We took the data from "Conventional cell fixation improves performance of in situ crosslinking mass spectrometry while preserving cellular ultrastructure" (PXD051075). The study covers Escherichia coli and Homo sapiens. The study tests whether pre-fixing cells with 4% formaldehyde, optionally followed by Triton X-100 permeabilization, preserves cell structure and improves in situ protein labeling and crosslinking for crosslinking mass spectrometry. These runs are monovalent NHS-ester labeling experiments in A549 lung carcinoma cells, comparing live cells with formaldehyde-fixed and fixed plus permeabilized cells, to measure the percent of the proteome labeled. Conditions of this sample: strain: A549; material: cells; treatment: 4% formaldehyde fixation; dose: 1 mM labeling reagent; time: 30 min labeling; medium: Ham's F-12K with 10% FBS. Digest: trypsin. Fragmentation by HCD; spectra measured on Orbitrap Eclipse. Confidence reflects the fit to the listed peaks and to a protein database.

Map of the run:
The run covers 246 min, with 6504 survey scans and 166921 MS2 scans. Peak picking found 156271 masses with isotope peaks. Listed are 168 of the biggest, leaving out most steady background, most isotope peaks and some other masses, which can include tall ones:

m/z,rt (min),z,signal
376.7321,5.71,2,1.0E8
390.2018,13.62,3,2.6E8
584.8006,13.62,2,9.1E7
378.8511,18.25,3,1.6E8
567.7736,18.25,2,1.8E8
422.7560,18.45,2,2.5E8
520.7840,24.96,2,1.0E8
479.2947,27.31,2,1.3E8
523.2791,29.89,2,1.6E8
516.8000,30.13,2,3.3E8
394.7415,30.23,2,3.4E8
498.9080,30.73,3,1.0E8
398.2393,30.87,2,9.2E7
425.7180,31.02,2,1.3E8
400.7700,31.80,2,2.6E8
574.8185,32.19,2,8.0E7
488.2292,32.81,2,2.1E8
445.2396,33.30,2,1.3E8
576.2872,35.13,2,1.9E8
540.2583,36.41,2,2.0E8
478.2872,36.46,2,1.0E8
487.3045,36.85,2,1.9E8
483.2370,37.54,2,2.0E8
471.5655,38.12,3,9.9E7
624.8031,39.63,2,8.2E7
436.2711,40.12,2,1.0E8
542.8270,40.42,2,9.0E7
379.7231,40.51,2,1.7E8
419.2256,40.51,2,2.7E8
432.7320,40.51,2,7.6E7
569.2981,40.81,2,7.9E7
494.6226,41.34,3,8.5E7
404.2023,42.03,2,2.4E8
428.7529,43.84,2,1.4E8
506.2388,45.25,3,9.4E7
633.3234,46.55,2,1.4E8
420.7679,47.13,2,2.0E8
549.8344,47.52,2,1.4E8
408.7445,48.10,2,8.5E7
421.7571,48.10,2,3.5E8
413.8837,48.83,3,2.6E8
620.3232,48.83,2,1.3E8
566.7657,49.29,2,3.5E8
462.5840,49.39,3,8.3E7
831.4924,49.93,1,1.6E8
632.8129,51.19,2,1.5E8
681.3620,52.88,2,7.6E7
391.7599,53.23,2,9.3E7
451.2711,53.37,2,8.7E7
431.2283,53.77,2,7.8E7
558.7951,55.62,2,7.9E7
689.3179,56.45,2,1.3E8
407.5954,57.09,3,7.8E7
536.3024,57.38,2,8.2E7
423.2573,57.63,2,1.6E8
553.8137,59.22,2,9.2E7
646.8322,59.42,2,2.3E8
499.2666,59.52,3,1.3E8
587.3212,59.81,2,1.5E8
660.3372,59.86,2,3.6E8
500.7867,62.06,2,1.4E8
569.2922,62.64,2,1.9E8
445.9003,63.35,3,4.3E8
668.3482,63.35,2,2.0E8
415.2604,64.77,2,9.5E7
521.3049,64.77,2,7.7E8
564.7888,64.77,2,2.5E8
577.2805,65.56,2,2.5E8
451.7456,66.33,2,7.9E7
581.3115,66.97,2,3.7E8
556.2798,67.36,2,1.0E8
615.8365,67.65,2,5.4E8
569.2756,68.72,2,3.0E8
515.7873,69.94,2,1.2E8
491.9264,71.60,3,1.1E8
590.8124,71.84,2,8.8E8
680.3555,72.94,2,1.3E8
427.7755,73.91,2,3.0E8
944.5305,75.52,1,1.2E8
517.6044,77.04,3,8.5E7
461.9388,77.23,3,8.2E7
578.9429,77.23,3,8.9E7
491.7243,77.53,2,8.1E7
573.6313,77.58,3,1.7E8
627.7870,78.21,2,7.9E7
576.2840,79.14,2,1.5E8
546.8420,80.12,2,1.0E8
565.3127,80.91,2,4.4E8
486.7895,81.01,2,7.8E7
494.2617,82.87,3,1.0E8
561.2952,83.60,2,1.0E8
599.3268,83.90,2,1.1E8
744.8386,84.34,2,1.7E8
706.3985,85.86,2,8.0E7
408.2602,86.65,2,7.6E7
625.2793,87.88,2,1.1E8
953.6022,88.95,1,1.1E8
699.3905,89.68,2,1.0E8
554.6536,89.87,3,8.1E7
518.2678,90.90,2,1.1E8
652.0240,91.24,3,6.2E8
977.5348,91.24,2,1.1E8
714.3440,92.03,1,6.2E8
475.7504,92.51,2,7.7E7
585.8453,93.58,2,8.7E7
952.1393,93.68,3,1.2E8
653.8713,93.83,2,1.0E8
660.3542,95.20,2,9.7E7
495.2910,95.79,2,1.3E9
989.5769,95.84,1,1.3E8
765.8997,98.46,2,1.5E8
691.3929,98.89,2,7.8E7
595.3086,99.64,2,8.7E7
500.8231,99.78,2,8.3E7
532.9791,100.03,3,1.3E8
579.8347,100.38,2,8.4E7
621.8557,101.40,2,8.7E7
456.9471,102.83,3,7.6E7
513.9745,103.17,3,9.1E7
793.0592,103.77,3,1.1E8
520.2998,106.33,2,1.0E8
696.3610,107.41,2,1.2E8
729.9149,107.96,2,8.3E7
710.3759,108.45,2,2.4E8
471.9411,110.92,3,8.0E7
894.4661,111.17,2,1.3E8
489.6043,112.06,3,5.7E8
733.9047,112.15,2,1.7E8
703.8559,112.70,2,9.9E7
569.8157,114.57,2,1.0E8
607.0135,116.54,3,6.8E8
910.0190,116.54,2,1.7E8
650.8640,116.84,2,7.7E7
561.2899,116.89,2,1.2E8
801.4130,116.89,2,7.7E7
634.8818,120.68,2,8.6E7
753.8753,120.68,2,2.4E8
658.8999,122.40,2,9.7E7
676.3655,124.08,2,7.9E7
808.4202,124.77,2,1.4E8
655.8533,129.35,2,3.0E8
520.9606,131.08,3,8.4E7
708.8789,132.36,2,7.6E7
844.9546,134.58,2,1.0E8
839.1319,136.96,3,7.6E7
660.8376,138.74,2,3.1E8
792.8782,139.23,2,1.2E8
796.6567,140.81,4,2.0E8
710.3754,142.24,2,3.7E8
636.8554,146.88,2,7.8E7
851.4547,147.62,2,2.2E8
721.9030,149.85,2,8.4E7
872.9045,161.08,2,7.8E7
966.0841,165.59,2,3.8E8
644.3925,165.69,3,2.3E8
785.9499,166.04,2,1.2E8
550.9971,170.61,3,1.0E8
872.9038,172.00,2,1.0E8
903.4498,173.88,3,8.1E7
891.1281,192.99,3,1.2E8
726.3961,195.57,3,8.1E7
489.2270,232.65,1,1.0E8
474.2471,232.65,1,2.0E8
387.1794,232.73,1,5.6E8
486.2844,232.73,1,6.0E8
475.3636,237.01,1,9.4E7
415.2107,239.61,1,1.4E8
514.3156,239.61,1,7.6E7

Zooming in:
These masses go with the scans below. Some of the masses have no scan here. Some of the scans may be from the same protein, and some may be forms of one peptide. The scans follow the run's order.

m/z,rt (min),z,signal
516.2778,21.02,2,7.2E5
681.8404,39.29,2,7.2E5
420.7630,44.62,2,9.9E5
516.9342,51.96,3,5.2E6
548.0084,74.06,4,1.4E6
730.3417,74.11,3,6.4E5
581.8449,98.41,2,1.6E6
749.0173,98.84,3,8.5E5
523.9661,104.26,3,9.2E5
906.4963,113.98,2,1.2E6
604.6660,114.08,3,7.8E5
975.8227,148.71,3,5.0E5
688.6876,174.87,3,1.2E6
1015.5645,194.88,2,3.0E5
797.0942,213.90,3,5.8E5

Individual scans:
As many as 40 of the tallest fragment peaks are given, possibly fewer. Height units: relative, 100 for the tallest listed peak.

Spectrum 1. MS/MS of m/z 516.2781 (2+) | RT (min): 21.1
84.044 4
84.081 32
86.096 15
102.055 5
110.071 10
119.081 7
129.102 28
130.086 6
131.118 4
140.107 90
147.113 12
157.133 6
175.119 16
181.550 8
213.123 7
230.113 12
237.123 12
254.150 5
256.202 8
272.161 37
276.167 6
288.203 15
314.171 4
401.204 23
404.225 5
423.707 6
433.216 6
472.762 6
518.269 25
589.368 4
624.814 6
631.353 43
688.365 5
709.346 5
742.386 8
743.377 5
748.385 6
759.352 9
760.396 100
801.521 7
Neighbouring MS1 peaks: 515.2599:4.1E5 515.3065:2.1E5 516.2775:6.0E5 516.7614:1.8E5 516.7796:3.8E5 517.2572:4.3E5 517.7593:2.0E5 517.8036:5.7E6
What it could be:
* SK(prop)EINQTR 90%
From: DNA repair protein RAD50 (RAD50, Q92878)
Assignments: y1 at 175.119 | y2 at 276.167 | y3 at 404.225 | y4 at 518.269 | y5 at 631.353 | y6 at 760.396 | y7(2+) at 472.762 | b2 at 272.161 | b3 at 401.204 | y6-H2O at 742.386 | y6-NH3 at 743.377 | b2-H2O at 254.150 | int. QT at 230.113 | int. K(prop)E at 314.171 | Imm-E-H2O at 84.044 | Imm-L/I at 86.096 | Imm-E at 102.055

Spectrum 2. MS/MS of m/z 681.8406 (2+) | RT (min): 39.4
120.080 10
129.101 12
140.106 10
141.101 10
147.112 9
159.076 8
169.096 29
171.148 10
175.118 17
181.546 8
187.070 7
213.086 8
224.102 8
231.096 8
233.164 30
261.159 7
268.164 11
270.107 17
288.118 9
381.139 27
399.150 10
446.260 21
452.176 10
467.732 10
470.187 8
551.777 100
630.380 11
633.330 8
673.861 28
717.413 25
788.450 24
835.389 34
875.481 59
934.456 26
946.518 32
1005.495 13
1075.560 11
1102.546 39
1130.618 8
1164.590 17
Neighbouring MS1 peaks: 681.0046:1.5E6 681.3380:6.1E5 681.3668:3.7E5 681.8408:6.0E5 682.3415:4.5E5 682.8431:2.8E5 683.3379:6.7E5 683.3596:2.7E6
What it could be:
* EGTEASASK(prop)GLEK 90%
From: Signal peptide peptidase (HM13, Q8TCT9)
Assignments: y1 at 147.112 | y4 at 446.260 | y5 at 630.380 | y6 at 717.413 | y7 at 788.450 | y8 at 875.481 | y9 at 946.518 | y10 at 1075.560 | b2 at 187.070 | b3 at 288.118 | y1-H2O at 129.101 | b3-H2O at 270.107 | b4-H2O at 399.150 | b5-H2O at 470.187 | a2 at 159.076

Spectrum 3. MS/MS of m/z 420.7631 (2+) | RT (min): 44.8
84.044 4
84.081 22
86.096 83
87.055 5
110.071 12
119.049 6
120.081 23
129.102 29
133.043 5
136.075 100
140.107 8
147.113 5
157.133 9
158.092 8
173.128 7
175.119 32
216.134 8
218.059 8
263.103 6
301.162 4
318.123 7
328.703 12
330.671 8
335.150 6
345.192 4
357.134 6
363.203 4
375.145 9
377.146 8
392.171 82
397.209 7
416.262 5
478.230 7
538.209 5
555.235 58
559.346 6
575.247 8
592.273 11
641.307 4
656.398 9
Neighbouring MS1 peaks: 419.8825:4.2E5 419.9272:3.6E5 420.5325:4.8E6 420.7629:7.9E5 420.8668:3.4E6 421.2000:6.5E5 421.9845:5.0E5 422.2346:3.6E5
What it could be:
* LAPDK(prop)LK 65%
From: DNA repair protein RAD50 (RAD50, Q92878), if the peptide is right
Assignments: y1 at 147.113 | y4 at 559.346 | y5 at 656.398 | y5(2+) at 328.703 | b4 at 397.209 | y1-H2O at 129.102 | a2 at 157.133 | Imm-K-NH3 at 84.081 | Imm-L/I at 86.096

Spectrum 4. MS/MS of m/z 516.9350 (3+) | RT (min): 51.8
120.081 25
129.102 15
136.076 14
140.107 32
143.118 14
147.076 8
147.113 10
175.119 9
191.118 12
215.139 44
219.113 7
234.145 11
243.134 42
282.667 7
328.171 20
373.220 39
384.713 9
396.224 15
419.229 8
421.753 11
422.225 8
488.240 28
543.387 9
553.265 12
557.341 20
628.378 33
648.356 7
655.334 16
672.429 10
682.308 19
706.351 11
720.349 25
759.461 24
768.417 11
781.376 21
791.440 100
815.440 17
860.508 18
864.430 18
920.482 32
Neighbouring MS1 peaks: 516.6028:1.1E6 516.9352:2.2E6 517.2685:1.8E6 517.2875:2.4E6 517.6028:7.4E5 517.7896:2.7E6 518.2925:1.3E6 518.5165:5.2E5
What it could be:
* GRPC(cam)K(prop)IVEMSTSK 85%
From: Eukaryotic translation initiation factor 5A-1 (EIF5A, P63241) (or a close relative)
Assignments: y1 at 147.113 | y2 at 234.145 | y4 at 422.225 | y5 at 553.265 | y6 at 682.308 | y7 at 781.376 | b5 at 655.334 | b5(2+) at 328.171 | b6 at 768.417 | b6(2+) at 384.713 | y1-H2O at 129.102

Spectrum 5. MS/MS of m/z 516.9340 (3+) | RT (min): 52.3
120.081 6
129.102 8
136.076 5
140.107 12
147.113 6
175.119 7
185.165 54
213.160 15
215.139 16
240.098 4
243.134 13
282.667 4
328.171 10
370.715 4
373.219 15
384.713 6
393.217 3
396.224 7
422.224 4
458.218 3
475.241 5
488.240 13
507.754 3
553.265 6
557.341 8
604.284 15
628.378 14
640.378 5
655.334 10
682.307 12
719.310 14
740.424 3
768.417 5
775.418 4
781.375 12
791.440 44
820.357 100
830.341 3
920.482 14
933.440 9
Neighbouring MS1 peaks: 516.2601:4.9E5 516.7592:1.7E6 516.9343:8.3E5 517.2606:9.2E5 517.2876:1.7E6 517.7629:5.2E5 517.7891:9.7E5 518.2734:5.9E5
What it could be:
* GRPC(cam)K(prop)IVEMSTSK 40%
From: Eukaryotic translation initiation factor 5A-1 (EIF5A, P63241) (or a close relative), if the peptide is right
Assignments: y1 at 147.113 | y4 at 422.224 | y5 at 553.265 | y6 at 682.307 | y7 at 781.375 | b5 at 655.334 | b5(2+) at 328.171 | b6 at 768.417 | b6(2+) at 384.713 | y1-H2O at 129.102 | a6 at 740.424

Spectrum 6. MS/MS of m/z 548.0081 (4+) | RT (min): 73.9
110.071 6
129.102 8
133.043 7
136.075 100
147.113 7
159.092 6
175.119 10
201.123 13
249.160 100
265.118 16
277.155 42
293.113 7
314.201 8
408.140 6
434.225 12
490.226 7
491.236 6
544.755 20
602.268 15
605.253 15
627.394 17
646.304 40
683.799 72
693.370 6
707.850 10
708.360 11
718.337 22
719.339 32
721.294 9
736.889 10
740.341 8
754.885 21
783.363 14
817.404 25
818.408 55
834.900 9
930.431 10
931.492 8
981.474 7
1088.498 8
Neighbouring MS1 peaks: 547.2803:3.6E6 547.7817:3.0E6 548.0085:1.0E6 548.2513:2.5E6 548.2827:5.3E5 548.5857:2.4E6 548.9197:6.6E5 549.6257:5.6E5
What it could be:
* YEDIC(cam)PSTHNMDVPNIKR 90%
From: Eukaryotic translation initiation factor 5A-1 (EIF5A, P63241) (or a close relative)
Assignments: y1 at 175.119 | y5 at 627.394 | y5(2+) at 314.201 | y13(2+) at 754.885 | y14(2+) at 834.900 | b2 at 293.113 | b3 at 408.140 | a2 at 265.118 | Imm-H at 110.071 | Imm-C(cam) at 133.043 | Imm-Y at 136.075
Apparently also in the isolation window: YIYDSAFHPDTGEK/3 at m/z 548.25, with y1 at 147.113 | b2 at 277.155 | y4 at 434.225 | y6 at 646.304 | y7 at 783.363 | y8 at 930.431 | y10 at 1088.498

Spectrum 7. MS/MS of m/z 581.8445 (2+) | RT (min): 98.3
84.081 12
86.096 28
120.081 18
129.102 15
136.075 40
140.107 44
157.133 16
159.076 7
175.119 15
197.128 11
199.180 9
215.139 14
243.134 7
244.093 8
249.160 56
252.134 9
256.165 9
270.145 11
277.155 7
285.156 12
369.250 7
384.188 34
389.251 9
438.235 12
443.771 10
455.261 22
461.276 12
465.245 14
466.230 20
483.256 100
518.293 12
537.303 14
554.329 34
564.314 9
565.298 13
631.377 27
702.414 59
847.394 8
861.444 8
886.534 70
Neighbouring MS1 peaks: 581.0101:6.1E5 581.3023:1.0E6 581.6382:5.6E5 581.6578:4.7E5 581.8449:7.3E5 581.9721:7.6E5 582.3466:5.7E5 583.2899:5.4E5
What it could be:
* YIK(prop)ALETLR 90%
From: DNA repair protein RAD50 (RAD50, Q92878)
Assignments: y1 at 175.119 | y3 at 389.251 | y4 at 518.293 | y5 at 631.377 | y6 at 702.414 | y7 at 886.534 | y7(2+) at 443.771 | b2 at 277.155 | b3 at 461.276 | a2 at 249.160 | int. TL-H2O at 197.128 | int. TL at 215.139 | int. LE at 243.134 | int. K(prop)A at 256.165 | int. IK(prop)A at 369.250 | Imm-L/I at 86.096 | Imm-Y at 136.075

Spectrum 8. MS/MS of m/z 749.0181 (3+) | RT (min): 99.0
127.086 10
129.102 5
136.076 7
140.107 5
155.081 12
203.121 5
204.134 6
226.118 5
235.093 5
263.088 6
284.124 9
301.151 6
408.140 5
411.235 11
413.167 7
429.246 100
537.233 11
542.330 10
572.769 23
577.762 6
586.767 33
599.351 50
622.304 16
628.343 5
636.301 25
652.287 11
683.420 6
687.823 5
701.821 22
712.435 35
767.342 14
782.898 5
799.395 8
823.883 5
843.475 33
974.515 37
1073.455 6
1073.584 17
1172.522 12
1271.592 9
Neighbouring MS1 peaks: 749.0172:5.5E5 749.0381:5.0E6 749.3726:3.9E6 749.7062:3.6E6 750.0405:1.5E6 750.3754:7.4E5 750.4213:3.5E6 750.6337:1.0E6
What it could be:
* YEDIC(cam)PSTHNMDVPNIK(prop)R 35%
From: Eukaryotic translation initiation factor 5A-1 (EIF5A, P63241) (or a close relative), if the peptide is right
Assignments: y5 at 683.420 | y13(2+) at 782.898 | b3 at 408.140 | Imm-Y at 136.076

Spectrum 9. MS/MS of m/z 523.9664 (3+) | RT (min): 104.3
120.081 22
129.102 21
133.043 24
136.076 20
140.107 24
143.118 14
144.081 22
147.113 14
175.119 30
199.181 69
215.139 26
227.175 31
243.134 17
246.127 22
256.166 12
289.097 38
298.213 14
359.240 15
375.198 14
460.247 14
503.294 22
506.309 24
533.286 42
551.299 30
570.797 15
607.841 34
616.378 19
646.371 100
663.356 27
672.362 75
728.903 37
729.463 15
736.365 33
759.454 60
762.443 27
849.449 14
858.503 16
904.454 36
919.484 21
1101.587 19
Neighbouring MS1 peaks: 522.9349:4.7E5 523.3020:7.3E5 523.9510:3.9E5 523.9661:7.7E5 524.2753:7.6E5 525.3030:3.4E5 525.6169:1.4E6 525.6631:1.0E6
What it could be:
* ILELDQELIKAER 99%
From: DNA repair protein RAD50 (RAD50, Q92878)
Assignments: y1 at 175.119 | y3 at 375.198 | y4 at 503.294 | y5 at 616.378 | y6 at 729.463 | y7 at 858.503 | y9 at 1101.587 | y9(2+) at 551.299 | y10(2+) at 607.841 | y11(2+) at 672.362 | y12(2+) at 728.903 | b2 at 227.175 | y11-H2O(2+) at 663.356 | a2 at 199.181

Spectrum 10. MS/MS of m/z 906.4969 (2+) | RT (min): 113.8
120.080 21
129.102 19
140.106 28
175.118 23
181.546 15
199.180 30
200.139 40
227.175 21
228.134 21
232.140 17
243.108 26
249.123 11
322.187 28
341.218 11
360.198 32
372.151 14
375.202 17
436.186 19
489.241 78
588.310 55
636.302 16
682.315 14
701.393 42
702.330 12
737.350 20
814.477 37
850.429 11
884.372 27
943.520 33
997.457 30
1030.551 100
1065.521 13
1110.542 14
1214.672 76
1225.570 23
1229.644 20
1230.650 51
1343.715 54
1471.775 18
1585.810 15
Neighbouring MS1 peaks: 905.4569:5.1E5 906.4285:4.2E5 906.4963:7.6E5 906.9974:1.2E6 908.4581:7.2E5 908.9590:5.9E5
What it could be:
* LLNQEK(prop)SELLVEQGR 90%
From: DNA repair protein RAD50 (RAD50, Q92878)
Assignments: y1 at 175.118 | y2 at 232.140 | y3 at 360.198 | y4 at 489.241 | y5 at 588.310 | y6 at 701.393 | y7 at 814.477 | y8 at 943.520 | y9 at 1030.551 | y10 at 1214.672 | y11 at 1343.715 | y12 at 1471.775 | y13 at 1585.810 | b2 at 227.175 | b3 at 341.218 | a2 at 199.180 | int. LN-CO at 200.139 | int. LN at 228.134 | int. NQ at 243.108 | int. NQE at 372.151

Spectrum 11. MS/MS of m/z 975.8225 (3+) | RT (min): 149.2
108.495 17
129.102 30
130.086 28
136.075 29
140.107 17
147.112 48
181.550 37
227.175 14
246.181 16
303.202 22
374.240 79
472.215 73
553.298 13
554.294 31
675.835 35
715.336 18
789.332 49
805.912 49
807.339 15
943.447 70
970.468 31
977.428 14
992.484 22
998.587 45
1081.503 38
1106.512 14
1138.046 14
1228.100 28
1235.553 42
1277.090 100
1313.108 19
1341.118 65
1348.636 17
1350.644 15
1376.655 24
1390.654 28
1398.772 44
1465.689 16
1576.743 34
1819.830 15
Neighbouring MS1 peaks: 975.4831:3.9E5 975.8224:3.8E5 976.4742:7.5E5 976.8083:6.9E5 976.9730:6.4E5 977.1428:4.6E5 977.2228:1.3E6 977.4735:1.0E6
What it could be:
* AVLNNVIFC(cam)HQEDSNWPLSEGK(prop)ALK 30%
From: DNA repair protein RAD50 (RAD50, Q92878), if the peptide is right
Assignments: y1 at 147.112 | y9 at 998.587 | y1-H2O at 129.102 | y1-NH3 at 130.086 | y22-NH3(2+) at 1313.108

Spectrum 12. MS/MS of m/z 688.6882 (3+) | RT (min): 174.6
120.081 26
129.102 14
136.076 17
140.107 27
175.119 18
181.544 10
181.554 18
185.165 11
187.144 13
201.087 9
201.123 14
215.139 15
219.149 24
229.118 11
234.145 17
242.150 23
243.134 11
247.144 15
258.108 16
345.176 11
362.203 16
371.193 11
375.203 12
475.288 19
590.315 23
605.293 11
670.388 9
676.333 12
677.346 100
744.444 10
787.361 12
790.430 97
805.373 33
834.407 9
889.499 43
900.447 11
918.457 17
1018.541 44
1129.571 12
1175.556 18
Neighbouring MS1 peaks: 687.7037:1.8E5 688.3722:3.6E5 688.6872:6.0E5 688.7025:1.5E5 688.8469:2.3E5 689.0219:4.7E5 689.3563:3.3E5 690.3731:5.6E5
What it could be:
* VFQTEAELQEVISDLQSK 99%
From: DNA repair protein RAD50 (RAD50, Q92878)
Assignments: y2 at 234.145 | y3 at 362.203 | y4 at 475.288 | y5 at 590.315 | y6 at 677.346 | y7 at 790.430 | y8 at 889.499 | y9 at 1018.541 | b2 at 247.144 | b3 at 375.203 | b5 at 605.293 | b6 at 676.333 | b7 at 805.373 | b8 at 918.457 | b10 at 1175.556 | y1-H2O at 129.102 | y3-NH3 at 345.176 | y10-NH3 at 1129.571 | b7-H2O at 787.361 | b8-H2O at 900.447 | a2 at 219.149 | int. EA at 201.087 | int. IS at 201.123 | int. EL-CO at 215.139 | int. EV at 229.118 | int. LQ at 242.150 | int. EL at 243.134 | int. QE at 258.108 | int. ELQ at 371.193 | Imm-F at 120.081

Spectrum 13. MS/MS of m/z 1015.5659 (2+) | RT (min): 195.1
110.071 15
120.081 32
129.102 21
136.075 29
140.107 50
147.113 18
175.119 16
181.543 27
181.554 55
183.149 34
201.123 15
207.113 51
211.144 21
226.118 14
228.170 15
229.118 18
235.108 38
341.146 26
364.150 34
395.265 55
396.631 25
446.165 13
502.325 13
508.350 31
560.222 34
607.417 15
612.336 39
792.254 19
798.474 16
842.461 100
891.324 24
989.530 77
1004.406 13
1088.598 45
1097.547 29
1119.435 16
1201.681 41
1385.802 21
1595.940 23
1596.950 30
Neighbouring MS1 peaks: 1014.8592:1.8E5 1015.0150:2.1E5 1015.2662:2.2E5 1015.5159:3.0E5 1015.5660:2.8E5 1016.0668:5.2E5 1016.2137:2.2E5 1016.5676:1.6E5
What it could be:
* SFEAPIK(prop)LVFPQDLLEK 90%
From: Signal peptide peptidase (HM13, Q8TCT9)
Assignments: y1 at 147.113 | y4 at 502.325 | y7 at 842.461 | y8 at 989.530 | y9 at 1088.598 | y10 at 1201.681 | y11 at 1385.802 | y13 at 1595.940 | y13(2+) at 798.474 | b2 at 235.108 | b3 at 364.150 | y1-H2O at 129.102 | a2 at 207.113 | int. PI-CO at 183.149 | int. DL-CO at 201.123 | int. PI at 211.144 | int. PQ at 226.118 | int. DL at 229.118 | int. PQD at 341.146 | int. PIK(prop) at 395.265 | int. PIK(prop)L at 508.350 | int. PIK(prop)LV at 607.417 | Imm-F at 120.081 | y13 M+1 at 1596.950

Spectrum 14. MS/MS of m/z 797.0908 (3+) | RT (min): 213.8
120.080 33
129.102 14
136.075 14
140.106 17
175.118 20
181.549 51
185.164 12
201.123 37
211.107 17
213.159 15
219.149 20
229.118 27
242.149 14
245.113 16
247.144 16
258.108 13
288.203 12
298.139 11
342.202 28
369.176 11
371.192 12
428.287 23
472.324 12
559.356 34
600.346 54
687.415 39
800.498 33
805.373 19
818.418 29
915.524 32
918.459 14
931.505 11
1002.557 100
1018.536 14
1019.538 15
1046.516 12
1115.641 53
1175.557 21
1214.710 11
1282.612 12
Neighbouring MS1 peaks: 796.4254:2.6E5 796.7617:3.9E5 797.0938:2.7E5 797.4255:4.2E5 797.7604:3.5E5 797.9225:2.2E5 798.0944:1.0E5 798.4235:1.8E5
Relative to scan 12, the neutral mass is about 325.21 Da heavier. Shared peaks include that scan's b2, b7, b8 and b10. Shifted by that mass: that scan's y2 to 559.356 (y4 here), y3 to 687.415 (y5 here), y4 to 800.498 (y6 here), y5 to 915.524 (y7 here), y6 to 1002.557 (y8 here).
What it could be:
* VFQTEAELQEVISDLQSK(prop)LR 90%
From: DNA repair protein RAD50 (RAD50, Q92878)
Assignments: y1 at 175.118 | y2 at 288.203 | y3 at 472.324 | y4 at 559.356 | y5 at 687.415 | y6 at 800.498 | y7 at 915.524 | y8 at 1002.557 | y9 at 1115.641 | y10 at 1214.710 | b2 at 247.144 | b7 at 805.373 | b8 at 918.459 | b9 at 1046.516 | b10 at 1175.557 | a2 at 219.149 | int. VI-CO at 185.164 | int. IS at 201.123 | int. EV-H2O at 211.107 | int. VI at 213.159 | int. EV at 229.118 | int. LQ at 242.149 | int. QE at 258.108 | int. EVI at 342.202 | int. ELQ at 371.192 | Imm-F at 120.080

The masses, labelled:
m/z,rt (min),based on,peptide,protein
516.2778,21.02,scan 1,SK(prop)EINQTR,RAD50
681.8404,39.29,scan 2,EGTEASASK(prop)GLEK,HM13
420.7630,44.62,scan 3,LAPDK(prop)LK (uncertain),"RAD50, if the peptide is right"
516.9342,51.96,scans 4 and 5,GRPC(cam)K(prop)IVEMSTSK,EIF5A (or a close relative)
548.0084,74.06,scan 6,YEDIC(cam)PSTHNMDVPNIKR,EIF5A (or a close relative)
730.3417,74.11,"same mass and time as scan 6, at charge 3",YEDIC(cam)PSTHNMDVPNIKR,EIF5A (or a close relative)
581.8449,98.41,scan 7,YIK(prop)ALETLR,RAD50
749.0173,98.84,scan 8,YEDIC(cam)PSTHNMDVPNIK(prop)R (only a guess),"EIF5A (or a close relative), if the peptide is right"
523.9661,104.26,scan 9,ILELDQELIKAER,RAD50
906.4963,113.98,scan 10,LLNQEK(prop)SELLVEQGR,RAD50
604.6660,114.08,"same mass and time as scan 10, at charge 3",LLNQEK(prop)SELLVEQGR,RAD50
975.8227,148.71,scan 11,AVLNNVIFC(cam)HQEDSNWPLSEGK(prop)ALK (only a guess),"RAD50, if the peptide is right"
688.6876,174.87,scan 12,VFQTEAELQEVISDLQSK,RAD50
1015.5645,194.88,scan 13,SFEAPIK(prop)LVFPQDLLEK,HM13
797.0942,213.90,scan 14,VFQTEAELQEVISDLQSK(prop)LR,RAD50

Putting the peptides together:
- Scans 1, 7, 9, 10, 12 and 14: 6 peptides of DNA repair protein RAD50 (RAD50, Q92878). These scans cover residues 185-193, 338-352, 474-486, 584-591 and 687-706 of its 1312 residues. Scans 3 and 11 may belong here too.
- Scans 2 and 13: 2 peptides of Signal peptide peptidase (HM13, Q8TCT9). These scans cover residues 235-251 and 362-374 of its 377 residues.
- Scans 4 and 6: 2 peptides of Eukaryotic translation initiation factor 5A-1 (EIF5A, P63241). These scans cover residues 35-47 and 69-86 of its 154 residues. Each could also come from a close relative. Scans 5 and 8 may belong here too.